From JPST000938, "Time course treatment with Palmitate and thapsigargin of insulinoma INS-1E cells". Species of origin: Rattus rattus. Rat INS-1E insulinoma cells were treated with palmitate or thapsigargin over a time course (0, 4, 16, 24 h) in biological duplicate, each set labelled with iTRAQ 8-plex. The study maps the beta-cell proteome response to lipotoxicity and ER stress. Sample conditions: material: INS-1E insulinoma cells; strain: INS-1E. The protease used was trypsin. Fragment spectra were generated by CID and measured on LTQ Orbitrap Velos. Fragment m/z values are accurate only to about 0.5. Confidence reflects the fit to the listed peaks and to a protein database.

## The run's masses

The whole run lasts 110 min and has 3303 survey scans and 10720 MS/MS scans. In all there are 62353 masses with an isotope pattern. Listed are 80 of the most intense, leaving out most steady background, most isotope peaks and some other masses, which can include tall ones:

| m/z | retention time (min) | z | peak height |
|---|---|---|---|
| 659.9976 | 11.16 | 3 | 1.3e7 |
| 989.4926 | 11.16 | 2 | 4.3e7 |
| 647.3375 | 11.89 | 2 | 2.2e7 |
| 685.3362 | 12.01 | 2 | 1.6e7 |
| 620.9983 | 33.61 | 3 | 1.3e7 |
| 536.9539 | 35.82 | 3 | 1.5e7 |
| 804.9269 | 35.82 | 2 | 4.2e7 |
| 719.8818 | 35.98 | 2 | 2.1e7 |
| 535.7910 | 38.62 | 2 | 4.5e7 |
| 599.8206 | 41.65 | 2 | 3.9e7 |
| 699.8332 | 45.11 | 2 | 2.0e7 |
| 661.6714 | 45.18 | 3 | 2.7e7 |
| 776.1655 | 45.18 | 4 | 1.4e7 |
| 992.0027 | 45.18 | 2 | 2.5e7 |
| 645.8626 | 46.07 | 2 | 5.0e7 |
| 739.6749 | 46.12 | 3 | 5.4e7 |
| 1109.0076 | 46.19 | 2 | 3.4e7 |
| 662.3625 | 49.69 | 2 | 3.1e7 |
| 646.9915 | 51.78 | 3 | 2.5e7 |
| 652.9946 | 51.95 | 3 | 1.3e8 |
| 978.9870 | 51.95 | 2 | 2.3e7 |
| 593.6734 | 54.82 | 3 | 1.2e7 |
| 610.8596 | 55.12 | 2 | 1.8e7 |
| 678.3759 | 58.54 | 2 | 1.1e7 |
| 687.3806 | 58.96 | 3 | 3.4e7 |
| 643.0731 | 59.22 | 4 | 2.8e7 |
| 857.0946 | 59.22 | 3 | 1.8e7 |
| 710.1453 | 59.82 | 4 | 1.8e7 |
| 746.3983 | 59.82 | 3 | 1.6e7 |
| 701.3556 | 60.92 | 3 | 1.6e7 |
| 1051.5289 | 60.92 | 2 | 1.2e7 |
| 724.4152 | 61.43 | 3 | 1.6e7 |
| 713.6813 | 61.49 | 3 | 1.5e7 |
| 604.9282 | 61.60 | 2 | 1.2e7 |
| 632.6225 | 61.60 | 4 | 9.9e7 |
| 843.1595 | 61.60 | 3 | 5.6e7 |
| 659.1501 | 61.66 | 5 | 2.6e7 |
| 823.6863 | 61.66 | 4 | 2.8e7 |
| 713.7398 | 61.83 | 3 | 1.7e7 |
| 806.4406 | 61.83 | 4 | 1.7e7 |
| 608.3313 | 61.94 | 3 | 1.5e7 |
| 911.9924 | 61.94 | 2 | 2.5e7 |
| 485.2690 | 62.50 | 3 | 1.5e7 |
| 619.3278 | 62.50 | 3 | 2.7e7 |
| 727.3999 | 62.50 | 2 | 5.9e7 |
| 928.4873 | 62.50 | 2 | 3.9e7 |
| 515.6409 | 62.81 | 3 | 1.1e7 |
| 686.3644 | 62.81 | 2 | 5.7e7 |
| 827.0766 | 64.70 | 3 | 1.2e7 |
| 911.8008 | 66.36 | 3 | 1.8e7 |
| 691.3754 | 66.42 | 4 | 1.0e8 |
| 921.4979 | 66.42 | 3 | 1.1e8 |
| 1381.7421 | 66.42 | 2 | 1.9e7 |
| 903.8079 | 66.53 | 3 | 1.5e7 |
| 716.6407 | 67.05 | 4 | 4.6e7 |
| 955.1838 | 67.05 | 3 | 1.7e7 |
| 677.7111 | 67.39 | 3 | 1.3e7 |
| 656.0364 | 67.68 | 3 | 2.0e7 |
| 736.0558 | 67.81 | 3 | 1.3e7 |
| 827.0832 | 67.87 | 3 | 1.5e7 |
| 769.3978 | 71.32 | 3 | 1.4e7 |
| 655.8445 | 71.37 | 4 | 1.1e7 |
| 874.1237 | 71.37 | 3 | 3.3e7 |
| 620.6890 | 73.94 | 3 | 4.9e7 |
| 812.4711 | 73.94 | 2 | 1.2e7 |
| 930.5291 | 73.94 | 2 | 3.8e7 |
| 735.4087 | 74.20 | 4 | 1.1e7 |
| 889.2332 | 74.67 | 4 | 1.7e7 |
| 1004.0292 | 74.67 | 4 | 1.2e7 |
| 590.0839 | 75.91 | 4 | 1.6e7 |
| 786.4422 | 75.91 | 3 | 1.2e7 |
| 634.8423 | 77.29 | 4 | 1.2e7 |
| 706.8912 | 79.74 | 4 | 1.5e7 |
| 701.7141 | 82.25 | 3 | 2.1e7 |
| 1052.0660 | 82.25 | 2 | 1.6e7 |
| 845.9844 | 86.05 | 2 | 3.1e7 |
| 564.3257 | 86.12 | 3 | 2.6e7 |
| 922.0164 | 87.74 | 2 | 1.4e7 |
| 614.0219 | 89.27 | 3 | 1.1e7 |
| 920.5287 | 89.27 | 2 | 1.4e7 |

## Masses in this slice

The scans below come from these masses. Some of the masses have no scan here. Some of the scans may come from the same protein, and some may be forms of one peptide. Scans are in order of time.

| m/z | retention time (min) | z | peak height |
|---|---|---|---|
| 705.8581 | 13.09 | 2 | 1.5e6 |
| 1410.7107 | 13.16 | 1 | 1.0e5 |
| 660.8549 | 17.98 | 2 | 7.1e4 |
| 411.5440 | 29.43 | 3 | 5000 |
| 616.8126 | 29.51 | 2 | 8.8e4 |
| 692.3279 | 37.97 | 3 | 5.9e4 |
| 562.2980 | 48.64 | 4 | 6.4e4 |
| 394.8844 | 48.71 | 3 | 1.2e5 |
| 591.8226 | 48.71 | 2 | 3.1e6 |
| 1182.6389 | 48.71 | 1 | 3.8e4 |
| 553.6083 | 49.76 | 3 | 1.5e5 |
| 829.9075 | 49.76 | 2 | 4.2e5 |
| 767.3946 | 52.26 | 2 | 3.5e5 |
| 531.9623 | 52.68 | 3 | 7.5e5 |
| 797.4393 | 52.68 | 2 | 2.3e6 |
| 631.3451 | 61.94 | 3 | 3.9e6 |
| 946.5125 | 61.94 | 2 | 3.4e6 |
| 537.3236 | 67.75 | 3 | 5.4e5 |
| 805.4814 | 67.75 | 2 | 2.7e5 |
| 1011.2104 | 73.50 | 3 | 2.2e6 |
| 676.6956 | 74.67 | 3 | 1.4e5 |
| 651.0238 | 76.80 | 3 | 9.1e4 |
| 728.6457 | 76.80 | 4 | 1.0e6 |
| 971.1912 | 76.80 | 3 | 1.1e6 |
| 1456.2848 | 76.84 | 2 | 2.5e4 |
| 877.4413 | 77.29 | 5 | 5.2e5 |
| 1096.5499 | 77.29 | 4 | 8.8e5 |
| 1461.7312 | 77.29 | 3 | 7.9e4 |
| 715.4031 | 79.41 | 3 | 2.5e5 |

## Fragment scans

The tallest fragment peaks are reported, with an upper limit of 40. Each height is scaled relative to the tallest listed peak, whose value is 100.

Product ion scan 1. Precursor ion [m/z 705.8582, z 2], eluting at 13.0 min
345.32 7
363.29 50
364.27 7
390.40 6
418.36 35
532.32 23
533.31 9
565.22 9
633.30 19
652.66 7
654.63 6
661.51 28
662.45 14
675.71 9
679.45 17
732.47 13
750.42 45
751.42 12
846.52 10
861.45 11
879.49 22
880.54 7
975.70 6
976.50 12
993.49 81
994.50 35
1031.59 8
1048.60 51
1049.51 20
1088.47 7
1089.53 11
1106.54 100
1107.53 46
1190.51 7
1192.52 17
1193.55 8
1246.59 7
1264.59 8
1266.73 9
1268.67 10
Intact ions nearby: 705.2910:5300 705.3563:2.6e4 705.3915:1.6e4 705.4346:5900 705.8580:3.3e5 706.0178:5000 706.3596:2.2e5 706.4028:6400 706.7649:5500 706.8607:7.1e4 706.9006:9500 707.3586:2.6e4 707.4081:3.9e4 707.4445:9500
Top hit: [iTRAQ8plex]-LNEANSDTSR (0.99)
From: Ran-binding protein 3 (Ranbp3, A0A8I5ZVI9, Rattus norvegicus)
Assigned peaks: 345.32 is y3-H2O, 363.29 is y3, 364.27 is y3 isotope, 390.40 is a1, 418.36 is b1, 532.32 is b2, 533.31 is b2 isotope, 565.22 is y5, 661.51 is b3, 662.45 is b3 isotope, 679.45 is y6, 732.47 is b4, 750.42 is y7, 751.42 is y7 isotope, 846.52 is b5, 861.45 is y8-H2O, 879.49 is y8, 880.54 is y8 isotope, 976.50 is y9-NH3, 993.49 is y9, 994.50 is y9 isotope, 1031.59 is b7-NH3, 1048.60 is b7, 1049.51 is b7 isotope

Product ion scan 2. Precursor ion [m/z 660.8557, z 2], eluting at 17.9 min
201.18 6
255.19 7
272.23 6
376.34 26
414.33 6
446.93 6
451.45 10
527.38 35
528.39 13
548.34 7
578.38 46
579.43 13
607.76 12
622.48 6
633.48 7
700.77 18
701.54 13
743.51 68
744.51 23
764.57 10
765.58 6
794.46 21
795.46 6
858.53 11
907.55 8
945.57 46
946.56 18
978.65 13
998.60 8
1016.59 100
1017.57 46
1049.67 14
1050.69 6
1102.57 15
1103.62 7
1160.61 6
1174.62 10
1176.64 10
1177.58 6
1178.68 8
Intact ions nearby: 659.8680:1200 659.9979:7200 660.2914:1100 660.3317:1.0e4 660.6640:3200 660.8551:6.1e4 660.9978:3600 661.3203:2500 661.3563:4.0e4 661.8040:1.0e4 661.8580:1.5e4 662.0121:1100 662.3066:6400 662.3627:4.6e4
Top hit: [iTRAQ8plex]-ASDSELAAPR (0.99)
From: C2 calcium-dependent domain containing 4B (C2cd4b, A0A8I6A9N9, Rattus norvegicus)
Assigned peaks: 255.19 is y2-NH3, 272.23 is y2, 376.34 is b1, 414.33 is y4, 527.38 is y5, 528.39 is y5 isotope, 578.38 is b3, 579.43 is b3 isotope, 743.51 is y7, 744.51 is y7 isotope, 794.46 is b5, 795.46 is b5 isotope, 858.53 is y8, 907.55 is b6, 945.57 is y9, 946.56 is y9 isotope, 978.65 is b7, 1049.67 is b8, 1050.69 is b8 isotope

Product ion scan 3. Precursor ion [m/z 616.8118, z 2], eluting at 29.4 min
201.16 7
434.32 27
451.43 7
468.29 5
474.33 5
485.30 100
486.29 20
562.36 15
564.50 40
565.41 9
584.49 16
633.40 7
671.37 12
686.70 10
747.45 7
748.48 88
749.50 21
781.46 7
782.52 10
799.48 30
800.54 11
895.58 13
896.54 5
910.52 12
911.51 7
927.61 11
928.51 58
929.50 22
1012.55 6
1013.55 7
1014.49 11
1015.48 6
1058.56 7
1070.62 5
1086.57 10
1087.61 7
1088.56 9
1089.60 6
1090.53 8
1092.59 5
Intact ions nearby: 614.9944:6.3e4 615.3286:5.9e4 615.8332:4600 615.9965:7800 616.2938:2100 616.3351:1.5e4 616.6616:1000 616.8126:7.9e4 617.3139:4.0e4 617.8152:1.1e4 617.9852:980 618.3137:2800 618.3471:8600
Top hit: [iTRAQ8plex]-EQADFYR (0.99)
From: Chromodomain-helicase-DNA-binding protein 6 (Chd6, D3ZA12, Rattus norvegicus)
Assigned peaks: 434.32 is b1, 468.29 is y3-NH3, 485.30 is y3, 486.29 is y3 isotope, 562.36 is b2, 633.40 is b3, 671.37 is y5, 748.48 is b4, 749.50 is b4 isotope, 781.46 is y6-H2O, 799.48 is y6, 800.54 is y6 isotope, 895.58 is b5, 896.54 is b5 isotope, 1058.56 is b6

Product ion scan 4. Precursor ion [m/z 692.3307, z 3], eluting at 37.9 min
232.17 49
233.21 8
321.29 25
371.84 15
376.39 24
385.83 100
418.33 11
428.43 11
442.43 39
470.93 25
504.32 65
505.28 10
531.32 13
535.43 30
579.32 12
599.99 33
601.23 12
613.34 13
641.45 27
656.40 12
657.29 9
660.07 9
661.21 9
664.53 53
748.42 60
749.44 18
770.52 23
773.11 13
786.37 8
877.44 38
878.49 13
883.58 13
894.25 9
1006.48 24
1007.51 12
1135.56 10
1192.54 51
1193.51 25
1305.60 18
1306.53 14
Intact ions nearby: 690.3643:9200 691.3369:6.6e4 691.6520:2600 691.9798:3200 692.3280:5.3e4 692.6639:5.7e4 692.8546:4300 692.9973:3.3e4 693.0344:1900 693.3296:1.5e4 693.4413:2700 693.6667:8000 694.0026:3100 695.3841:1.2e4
Top hit: [iTRAQ8plex]-AQHEIGEEEGC[Carbamidomethyl]LQDR (0.99)
From: Ankyrin repeat and LEM domain-containing protein 2 (Ankle2, Q7TP65, Rattus norvegicus)
Assigned peaks: 321.29 is b3++, 376.39 is b1, 385.83 is b4++, 418.33 is y3, 442.43 is b5++, 470.93 is b6++, 504.32 is b2, 505.28 is b2 isotope, 531.32 is y4, 535.43 is b7++, 599.99 is b8++, 613.34 is a3, 641.45 is b3, 664.53 is b9++, 748.42 is y6, 749.44 is y6 isotope, 770.52 is b4, 773.11 is b11++, 786.37 is y13++, 877.44 is y7, 878.49 is y7 isotope, 883.58 is b5, 1006.48 is y8, 1007.51 is y8 isotope, 1135.56 is y9, 1192.54 is y10, 1193.51 is y10 isotope, 1305.60 is y11, 1306.53 is y11 isotope

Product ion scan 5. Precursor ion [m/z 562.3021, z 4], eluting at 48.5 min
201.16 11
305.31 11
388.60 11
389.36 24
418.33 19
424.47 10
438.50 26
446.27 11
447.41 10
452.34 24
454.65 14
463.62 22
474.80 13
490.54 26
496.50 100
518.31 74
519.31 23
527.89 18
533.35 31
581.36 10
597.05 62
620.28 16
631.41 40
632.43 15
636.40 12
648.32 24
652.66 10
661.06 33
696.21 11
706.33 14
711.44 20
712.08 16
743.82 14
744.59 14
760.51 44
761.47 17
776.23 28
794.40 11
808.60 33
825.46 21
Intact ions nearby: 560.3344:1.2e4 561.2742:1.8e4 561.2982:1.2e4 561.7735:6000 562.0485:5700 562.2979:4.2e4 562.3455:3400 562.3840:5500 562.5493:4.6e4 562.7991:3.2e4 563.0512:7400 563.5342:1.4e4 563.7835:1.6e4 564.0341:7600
Top hit: [iTRAQ8plex]-M[Oxidation]EDETQK[iTRAQ8plex]ELETLR (0.99)
From: Isoform 2 of Phosphatidylinositol transfer protein beta isoform (Pitpnb, P53812-2, Rattus norvegicus) (or a close relative)
Assigned peaks: 389.36 is y3, 452.34 is b1, 518.31 is y4, 519.31 is y4 isotope, 527.89 is b6++, 581.36 is b2, 597.05 is y7++, 631.41 is y5, 632.43 is y5 isotope, 661.06 is y8++, 711.44 is y9++, 743.82 is b7++, 760.51 is y6, 761.47 is y6 isotope, 776.23 is y10++, 808.60 is b8++, 825.46 is b4

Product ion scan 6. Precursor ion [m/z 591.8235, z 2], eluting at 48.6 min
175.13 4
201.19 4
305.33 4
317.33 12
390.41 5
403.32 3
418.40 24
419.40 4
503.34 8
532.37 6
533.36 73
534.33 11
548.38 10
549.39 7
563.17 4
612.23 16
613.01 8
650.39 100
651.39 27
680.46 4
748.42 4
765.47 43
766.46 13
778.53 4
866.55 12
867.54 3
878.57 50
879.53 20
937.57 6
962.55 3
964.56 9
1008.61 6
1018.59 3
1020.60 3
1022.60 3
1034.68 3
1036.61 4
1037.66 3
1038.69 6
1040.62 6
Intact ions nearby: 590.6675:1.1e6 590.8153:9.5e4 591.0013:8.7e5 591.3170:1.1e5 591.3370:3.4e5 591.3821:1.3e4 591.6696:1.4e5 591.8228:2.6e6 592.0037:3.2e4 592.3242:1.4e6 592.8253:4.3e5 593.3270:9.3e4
Top hit: [iTRAQ8plex]-IDFGEAAR (0.99)
From: Guanine nucleotide-binding protein G(i) subunit alpha-3 (Gnai3, P08753, Rattus norvegicus)
Assigned peaks: 175.13 is y1, 317.33 is y3, 390.41 is a1, 418.40 is b1, 419.40 is b1 isotope, 503.34 is y5, 533.36 is b2, 534.33 is b2 isotope, 650.39 is y6, 651.39 is y6 isotope, 680.46 is b3, 748.42 is y7-NH3, 765.47 is y7, 766.46 is y7 isotope, 866.55 is b5, 867.54 is b5 isotope, 937.57 is b6, 1008.61 is b7

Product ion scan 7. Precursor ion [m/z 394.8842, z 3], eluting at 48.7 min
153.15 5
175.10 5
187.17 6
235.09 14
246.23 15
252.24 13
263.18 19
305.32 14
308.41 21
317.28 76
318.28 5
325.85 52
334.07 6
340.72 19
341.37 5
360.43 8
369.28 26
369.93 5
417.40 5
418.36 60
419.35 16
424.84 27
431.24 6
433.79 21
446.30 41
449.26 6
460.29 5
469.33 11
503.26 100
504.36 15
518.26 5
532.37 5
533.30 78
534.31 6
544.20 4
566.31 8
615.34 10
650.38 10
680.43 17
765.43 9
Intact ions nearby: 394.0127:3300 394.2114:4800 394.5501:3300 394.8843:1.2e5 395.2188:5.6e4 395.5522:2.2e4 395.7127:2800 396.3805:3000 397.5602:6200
The same neutral mass as scan 6, in a different charge state and at about the same time. Shared peaks include scan 6's b1, b2, b3, y1, y3, y5, y6 and y7.
Top hit: [iTRAQ8plex]-IDFGEAAR (0.99)
From: Guanine nucleotide-binding protein G(i) subunit alpha-3 (Gnai3, P08753, Rattus norvegicus)
Assigned peaks: 175.10 is y1, 246.23 is y2, 252.24 is y5++, 317.28 is y3, 325.85 is y6++, 340.72 is b3++, 360.43 is b4-H2O++, 369.28 is b4++, 418.36 is b1, 419.35 is b1 isotope, 424.84 is b5-H2O++, 433.79 is b5++, 446.30 is y4, 460.29 is b6-H2O++, 469.33 is b6++, 503.26 is y5, 504.36 is y5 isotope, 533.30 is b2, 534.31 is b2 isotope, 650.38 is y6, 680.43 is b3, 765.43 is y7

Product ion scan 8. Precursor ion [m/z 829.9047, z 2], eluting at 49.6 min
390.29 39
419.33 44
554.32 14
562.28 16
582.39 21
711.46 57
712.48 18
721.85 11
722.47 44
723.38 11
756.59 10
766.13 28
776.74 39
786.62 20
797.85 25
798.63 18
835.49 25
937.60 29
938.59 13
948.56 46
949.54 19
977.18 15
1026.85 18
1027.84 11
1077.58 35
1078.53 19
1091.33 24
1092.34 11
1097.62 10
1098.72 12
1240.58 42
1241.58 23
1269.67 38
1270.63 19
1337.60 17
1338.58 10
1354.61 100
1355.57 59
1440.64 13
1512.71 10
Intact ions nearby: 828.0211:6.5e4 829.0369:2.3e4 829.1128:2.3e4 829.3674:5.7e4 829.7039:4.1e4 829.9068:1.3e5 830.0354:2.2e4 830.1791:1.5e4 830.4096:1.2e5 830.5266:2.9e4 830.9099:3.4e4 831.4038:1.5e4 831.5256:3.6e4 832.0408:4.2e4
Top hit: [iTRAQ8plex]-NYELLC[Carbamidomethyl]GDNTR (0.99)
From: Serotransferrin (TF, Q29443, Bos taurus), a common contaminant
Assigned peaks: 390.29 is y3, 419.33 is b1, 554.32 is a2, 562.28 is y5, 582.39 is b2, 711.46 is b3, 712.48 is b3 isotope, 722.47 is y6, 723.38 is y6 isotope, 835.49 is y7, 937.60 is b5, 938.59 is b5 isotope, 948.56 is y8, 949.54 is y8 isotope, 1077.58 is y9, 1078.53 is y9 isotope, 1097.62 is b6, 1240.58 is y10, 1241.58 is y10 isotope, 1269.67 is b8, 1270.63 is b8 isotope

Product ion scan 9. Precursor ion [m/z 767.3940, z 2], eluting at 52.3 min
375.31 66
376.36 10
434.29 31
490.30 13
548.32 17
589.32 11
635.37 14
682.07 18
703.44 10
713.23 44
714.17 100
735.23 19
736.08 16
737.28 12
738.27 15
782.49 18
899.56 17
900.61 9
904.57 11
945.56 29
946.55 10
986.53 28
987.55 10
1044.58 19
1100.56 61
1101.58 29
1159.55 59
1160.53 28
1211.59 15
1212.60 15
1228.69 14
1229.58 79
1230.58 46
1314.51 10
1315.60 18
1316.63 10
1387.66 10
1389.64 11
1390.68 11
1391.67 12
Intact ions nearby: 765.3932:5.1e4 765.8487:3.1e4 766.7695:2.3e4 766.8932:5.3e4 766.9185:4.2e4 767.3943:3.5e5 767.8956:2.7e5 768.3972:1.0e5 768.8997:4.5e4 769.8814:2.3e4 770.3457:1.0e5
Top hit: [iTRAQ8plex]-ENSFYVDTVR (0.99)
From: DNA polymerase epsilon catalytic subunit (Pole, D3Z8X4, Rattus norvegicus)
Assigned peaks: 375.31 is y3, 376.36 is y3 isotope, 434.29 is b1, 490.30 is y4, 548.32 is b2, 589.32 is y5, 635.37 is b3, 782.49 is b4, 899.56 is y7, 900.61 is y7 isotope, 945.56 is b5, 946.55 is b5 isotope, 986.53 is y8, 987.55 is y8 isotope, 1044.58 is b6, 1100.56 is y9, 1101.58 is y9 isotope, 1159.55 is b7, 1160.53 is b7 isotope

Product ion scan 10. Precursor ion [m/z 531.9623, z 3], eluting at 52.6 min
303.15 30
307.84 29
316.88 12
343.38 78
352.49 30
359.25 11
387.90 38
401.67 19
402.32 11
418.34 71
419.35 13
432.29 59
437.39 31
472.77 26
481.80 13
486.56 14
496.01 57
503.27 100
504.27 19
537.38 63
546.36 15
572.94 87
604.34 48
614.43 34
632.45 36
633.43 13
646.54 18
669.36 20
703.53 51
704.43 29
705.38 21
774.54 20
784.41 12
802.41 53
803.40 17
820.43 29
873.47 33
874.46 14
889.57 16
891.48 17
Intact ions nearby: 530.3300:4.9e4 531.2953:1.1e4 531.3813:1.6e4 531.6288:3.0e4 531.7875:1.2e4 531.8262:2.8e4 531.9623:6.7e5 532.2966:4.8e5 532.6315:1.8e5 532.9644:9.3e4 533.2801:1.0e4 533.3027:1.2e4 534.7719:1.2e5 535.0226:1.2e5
Top hit: [iTRAQ8plex]-LITAADTTAEQR (0.99)
From: DNA methyltransferase 1-associated protein 1 (Dmap1, F7FQE3, Rattus norvegicus)
Assigned peaks: 303.15 is y2, 316.88 is b3++, 401.67 is y7-H2O++, 418.34 is b1, 419.35 is b1 isotope, 432.29 is y3, 472.77 is y9-H2O++, 481.80 is y9++, 496.01 is b7++, 503.27 is y4, 504.27 is y4 isotope, 537.38 is b8-H2O++, 546.36 is b8++, 572.94 is b9-H2O++, 604.34 is y5, 614.43 is b3-H2O, 632.45 is b3, 633.43 is b3 isotope, 646.54 is b10++, 703.53 is b4, 704.43 is b4 isotope, 774.54 is b5, 820.43 is y7, 889.57 is b6, 891.48 is y8

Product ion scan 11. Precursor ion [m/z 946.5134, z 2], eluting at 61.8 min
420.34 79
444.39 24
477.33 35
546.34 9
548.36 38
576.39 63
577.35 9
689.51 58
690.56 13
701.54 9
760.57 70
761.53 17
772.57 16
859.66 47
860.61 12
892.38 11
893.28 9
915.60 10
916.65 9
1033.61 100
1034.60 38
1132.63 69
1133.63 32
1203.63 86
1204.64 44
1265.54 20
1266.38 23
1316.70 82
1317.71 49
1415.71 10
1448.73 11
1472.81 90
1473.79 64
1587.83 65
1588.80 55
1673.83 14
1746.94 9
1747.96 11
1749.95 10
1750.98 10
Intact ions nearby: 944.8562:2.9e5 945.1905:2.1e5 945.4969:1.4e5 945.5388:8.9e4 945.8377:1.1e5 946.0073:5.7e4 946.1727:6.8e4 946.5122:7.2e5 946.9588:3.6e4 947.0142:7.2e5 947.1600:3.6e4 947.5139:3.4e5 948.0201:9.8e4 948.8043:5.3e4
Top hit: [iTRAQ8plex]-DGVLAVTC[Carbamidomethyl]AQEGVIR (0.99)
From: Acyl-coenzyme A thioesterase 8 (Acot8, Q8VHK0, Rattus norvegicus)
Assigned peaks: 420.34 is b1, 444.39 is y4, 477.33 is b2, 548.36 is a3, 576.39 is b3, 577.35 is b3 isotope, 689.51 is b4, 690.56 is b4 isotope, 701.54 is y6, 760.57 is b5, 761.53 is b5 isotope, 772.57 is y7, 859.66 is b6, 860.61 is b6 isotope, 915.60 is y8-NH3, 1033.61 is y9, 1034.60 is y9 isotope, 1132.63 is y10, 1133.63 is y10 isotope, 1203.63 is y11, 1204.64 is y11 isotope, 1316.70 is y12, 1317.71 is y12 isotope, 1415.71 is y13, 1448.73 is b11, 1472.81 is y14, 1473.79 is y14 isotope

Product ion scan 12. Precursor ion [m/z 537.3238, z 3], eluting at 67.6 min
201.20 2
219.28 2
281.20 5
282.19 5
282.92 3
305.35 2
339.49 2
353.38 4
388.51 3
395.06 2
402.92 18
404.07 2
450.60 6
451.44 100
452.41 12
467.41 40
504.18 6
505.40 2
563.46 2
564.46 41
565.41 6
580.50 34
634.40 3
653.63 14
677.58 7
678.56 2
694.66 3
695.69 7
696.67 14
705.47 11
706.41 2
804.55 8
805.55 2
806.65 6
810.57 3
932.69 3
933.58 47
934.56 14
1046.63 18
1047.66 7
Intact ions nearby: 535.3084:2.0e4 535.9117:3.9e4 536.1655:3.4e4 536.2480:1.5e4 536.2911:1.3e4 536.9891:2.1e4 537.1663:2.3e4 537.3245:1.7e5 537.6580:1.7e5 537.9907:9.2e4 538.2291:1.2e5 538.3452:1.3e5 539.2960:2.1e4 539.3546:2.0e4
Top hit: [iTRAQ8plex]-AEEAVELLK[iTRAQ8plex] (0.99)
From: tRNA-specific adenosine deaminase 2 (Adat2, B0BMY9, Rattus norvegicus)
Assigned peaks: 282.92 is y2++, 339.49 is y3++, 353.38 is b4++, 402.92 is b5++, 451.44 is y1, 452.41 is y1 isotope, 467.41 is b6++, 564.46 is y2, 565.41 is y2 isotope, 580.50 is b8++, 634.40 is b3, 677.58 is y3, 678.56 is y3 isotope, 705.47 is b4, 706.41 is b4 isotope, 804.55 is b5, 805.55 is b5 isotope, 806.65 is y4, 933.58 is b6, 934.56 is b6 isotope, 1046.63 is b7, 1047.66 is b7 isotope

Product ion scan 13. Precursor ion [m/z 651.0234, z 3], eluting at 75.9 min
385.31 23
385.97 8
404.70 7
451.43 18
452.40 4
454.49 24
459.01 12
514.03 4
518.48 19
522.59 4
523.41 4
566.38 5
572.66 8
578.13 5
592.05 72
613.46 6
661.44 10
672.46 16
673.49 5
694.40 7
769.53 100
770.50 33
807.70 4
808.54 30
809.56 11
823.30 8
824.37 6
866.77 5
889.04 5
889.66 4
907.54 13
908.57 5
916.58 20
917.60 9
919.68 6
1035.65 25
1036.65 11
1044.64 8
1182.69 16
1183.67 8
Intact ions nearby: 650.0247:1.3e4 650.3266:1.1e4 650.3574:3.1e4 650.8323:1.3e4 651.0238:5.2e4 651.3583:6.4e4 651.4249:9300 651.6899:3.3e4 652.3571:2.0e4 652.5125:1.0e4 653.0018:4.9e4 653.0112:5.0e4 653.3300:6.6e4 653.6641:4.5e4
Top hit: [iTRAQ8plex]-AGDLFVQFPPSELAR (0.90)
From: TBC1 domain family member 20 (Tbc1d20, F7EVY6, Rattus norvegicus)
Assigned peaks: 385.31 is y7++, 454.49 is b6++, 459.01 is y8++, 514.03 is y9-H2O++, 518.48 is b7++, 572.66 is y10++, 592.05 is b8++, 661.44 is b4, 672.46 is y6, 673.49 is y6 isotope, 769.53 is y7, 770.50 is y7 isotope, 808.54 is b5, 809.56 is b5 isotope, 889.04 is b14++, 907.54 is b6, 908.57 is b6 isotope, 916.58 is y8, 917.60 is y8 isotope, 1035.65 is b7, 1036.65 is b7 isotope, 1044.64 is y9, 1182.69 is b8, 1183.67 is b8 isotope

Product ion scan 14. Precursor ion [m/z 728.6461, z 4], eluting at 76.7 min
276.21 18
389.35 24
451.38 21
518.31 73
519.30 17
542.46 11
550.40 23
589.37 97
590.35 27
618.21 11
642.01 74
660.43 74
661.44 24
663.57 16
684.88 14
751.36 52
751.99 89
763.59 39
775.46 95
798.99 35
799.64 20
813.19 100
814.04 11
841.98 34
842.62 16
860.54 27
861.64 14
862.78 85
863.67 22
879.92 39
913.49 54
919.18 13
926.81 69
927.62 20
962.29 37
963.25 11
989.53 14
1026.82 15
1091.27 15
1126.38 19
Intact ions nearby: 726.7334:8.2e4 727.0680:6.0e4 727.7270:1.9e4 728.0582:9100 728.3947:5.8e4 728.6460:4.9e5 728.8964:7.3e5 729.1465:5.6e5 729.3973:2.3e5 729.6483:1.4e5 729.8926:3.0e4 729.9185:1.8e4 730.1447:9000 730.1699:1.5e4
Top hit: [iTRAQ8plex]-NLDVM[Oxidation]K[iTRAQ8plex]EAVVQAEEAAAEITR (0.99)
From: Nucleolar protein 56 (Nop56, F7FCF9, Rattus norvegicus)
Assigned peaks: 276.21 is y2, 389.35 is y3, 518.31 is y4, 519.30 is y4 isotope, 589.37 is y5, 590.35 is y5 isotope, 660.43 is y6, 661.44 is y6 isotope, 663.57 is b6++, 684.88 is y13-H2O++, 763.59 is b8++, 813.19 is b9++, 860.54 is y8, 861.64 is y8 isotope, 862.78 is b10++, 926.81 is b11++, 962.29 is b12++, 989.53 is y9, 1026.82 is b13++, 1091.27 is b14++

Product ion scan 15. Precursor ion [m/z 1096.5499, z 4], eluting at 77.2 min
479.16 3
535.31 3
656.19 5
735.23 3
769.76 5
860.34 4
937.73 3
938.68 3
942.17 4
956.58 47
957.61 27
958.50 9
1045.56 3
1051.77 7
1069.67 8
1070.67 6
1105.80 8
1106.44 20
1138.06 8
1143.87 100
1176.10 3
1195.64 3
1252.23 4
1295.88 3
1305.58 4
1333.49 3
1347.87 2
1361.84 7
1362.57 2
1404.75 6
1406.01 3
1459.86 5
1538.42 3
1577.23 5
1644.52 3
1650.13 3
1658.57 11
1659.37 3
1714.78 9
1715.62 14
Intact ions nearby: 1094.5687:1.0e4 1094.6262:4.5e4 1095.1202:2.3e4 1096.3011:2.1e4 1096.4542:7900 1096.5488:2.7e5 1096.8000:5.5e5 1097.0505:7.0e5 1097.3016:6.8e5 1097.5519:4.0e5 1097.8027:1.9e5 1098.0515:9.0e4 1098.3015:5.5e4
Top hit: [iTRAQ8plex]-SREYQLNDSASYYLNDLDRISQTNYIPTQQDVLR (0.90)
From: Guanine nucleotide-binding protein G(i) subunit alpha-3 (Gnai3, P08753, Rattus norvegicus)
Assigned peaks: 535.31 is y9++, 938.68 is y8-H2O, 956.58 is y8, 957.61 is y8 isotope, 1051.77 is y9-H2O, 1069.67 is y9, 1070.67 is y9 isotope, 1138.06 is y19++, 1195.64 is b7, 1295.88 is b19-H2O++, 1333.49 is y22++, 1404.75 is b21++, 1459.86 is b22-H2O++, 1714.78 is b26++

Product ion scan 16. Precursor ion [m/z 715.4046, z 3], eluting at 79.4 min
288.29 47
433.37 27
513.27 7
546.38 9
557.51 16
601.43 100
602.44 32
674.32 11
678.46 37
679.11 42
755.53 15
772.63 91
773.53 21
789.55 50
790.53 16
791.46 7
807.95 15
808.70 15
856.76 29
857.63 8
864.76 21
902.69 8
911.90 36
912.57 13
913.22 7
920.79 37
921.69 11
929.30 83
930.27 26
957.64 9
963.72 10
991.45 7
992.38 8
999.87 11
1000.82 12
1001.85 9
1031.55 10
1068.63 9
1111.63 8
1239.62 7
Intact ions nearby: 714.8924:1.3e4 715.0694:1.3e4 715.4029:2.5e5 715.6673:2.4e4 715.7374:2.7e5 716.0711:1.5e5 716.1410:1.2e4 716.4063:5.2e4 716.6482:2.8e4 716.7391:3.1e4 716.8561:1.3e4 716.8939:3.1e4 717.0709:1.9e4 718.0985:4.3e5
Top hit: [iTRAQ8plex]-QLQDIERQLDALELR (0.99)
From: MICAL-like protein 2 (Micall2, D3ZEN0, Rattus norvegicus)
Assigned peaks: 288.29 is y2, 433.37 is b1, 513.27 is y4-NH3, 546.38 is b2, 557.51 is y9++, 601.43 is y5, 602.44 is y5 isotope, 678.46 is y11++, 772.63 is b10++, 789.55 is b4, 790.53 is b4 isotope, 807.95 is b11++, 856.76 is y14++, 864.76 is b12++, 902.69 is b5, 929.30 is b13++, 957.64 is y8, 1031.55 is b6

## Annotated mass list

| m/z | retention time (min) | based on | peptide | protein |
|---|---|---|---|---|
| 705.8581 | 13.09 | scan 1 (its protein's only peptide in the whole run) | [iTRAQ8plex]-LNEANSDTSR | Ranbp3 (rests on one peptide) |
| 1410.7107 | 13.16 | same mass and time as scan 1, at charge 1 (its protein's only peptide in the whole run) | [iTRAQ8plex]-LNEANSDTSR | Ranbp3 (rests on one peptide) |
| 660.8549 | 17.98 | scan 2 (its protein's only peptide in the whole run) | [iTRAQ8plex]-ASDSELAAPR | C2cd4b (rests on one peptide) |
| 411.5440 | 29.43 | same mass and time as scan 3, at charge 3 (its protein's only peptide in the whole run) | [iTRAQ8plex]-EQADFYR | Chd6 (rests on one peptide) |
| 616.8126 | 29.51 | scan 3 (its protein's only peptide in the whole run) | [iTRAQ8plex]-EQADFYR | Chd6 (rests on one peptide) |
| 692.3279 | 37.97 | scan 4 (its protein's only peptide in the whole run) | [iTRAQ8plex]-AQHEIGEEEGC[Carbamidomethyl]LQDR | Ankle2 (rests on one peptide) |
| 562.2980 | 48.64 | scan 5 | [iTRAQ8plex]-M[Oxidation]EDETQK[iTRAQ8plex]ELETLR | Pitpnb (or a close relative) |
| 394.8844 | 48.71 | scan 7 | [iTRAQ8plex]-IDFGEAAR | Gnai3 |
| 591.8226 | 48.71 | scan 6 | [iTRAQ8plex]-IDFGEAAR | Gnai3 |
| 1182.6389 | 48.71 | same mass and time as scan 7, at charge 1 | [iTRAQ8plex]-IDFGEAAR | Gnai3 |
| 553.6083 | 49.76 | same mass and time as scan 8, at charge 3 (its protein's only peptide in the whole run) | [iTRAQ8plex]-NYELLC[Carbamidomethyl]GDNTR | TF of Bos taurus, a contaminant (rests on one peptide) |
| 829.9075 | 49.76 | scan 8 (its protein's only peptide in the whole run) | [iTRAQ8plex]-NYELLC[Carbamidomethyl]GDNTR | TF of Bos taurus, a contaminant (rests on one peptide) |
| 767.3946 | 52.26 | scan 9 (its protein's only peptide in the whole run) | [iTRAQ8plex]-ENSFYVDTVR | Pole (rests on one peptide) |
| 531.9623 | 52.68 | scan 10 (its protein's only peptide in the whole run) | [iTRAQ8plex]-LITAADTTAEQR | Dmap1 (rests on one peptide) |
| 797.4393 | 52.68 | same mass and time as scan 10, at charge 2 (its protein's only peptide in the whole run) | [iTRAQ8plex]-LITAADTTAEQR | Dmap1 (rests on one peptide) |
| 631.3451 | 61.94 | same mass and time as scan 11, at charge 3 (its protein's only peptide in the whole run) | [iTRAQ8plex]-DGVLAVTC[Carbamidomethyl]AQEGVIR | Acot8 (rests on one peptide) |
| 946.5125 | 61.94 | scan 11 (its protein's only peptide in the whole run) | [iTRAQ8plex]-DGVLAVTC[Carbamidomethyl]AQEGVIR | Acot8 (rests on one peptide) |
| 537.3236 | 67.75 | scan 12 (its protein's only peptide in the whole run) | [iTRAQ8plex]-AEEAVELLK[iTRAQ8plex] | Adat2 (rests on one peptide) |
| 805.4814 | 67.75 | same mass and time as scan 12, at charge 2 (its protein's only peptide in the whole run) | [iTRAQ8plex]-AEEAVELLK[iTRAQ8plex] | Adat2 (rests on one peptide) |
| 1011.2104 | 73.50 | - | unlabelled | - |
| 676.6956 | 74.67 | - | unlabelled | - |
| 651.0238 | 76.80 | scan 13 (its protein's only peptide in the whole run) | [iTRAQ8plex]-AGDLFVQFPPSELAR | Tbc1d20 (rests on one peptide) |
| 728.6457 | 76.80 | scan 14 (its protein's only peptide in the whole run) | [iTRAQ8plex]-NLDVM[Oxidation]K[iTRAQ8plex]EAVVQAEEAAAEITR | Nop56 (rests on one peptide) |
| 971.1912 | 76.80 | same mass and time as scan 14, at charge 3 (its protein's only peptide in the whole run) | [iTRAQ8plex]-NLDVM[Oxidation]K[iTRAQ8plex]EAVVQAEEAAAEITR | Nop56 (rests on one peptide) |
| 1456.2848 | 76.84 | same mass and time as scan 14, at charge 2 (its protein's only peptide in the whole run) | [iTRAQ8plex]-NLDVM[Oxidation]K[iTRAQ8plex]EAVVQAEEAAAEITR | Nop56 (rests on one peptide) |
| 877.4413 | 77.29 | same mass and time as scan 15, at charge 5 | [iTRAQ8plex]-SREYQLNDSASYYLNDLDRISQTNYIPTQQDVLR | Gnai3 |
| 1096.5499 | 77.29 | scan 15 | [iTRAQ8plex]-SREYQLNDSASYYLNDLDRISQTNYIPTQQDVLR | Gnai3 |
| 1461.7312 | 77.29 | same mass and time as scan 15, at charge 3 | [iTRAQ8plex]-SREYQLNDSASYYLNDLDRISQTNYIPTQQDVLR | Gnai3 |
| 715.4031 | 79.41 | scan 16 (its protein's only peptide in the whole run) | [iTRAQ8plex]-QLQDIERQLDALELR | Micall2 (rests on one peptide) |

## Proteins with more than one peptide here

- Scans 6, 7 and 15: 2 peptides of Guanine nucleotide-binding protein G(i) subunit alpha-3 (Gnai3, P08753, Rattus norvegicus). These scans cover residues 93-100 and 143-176 of its 354 residues.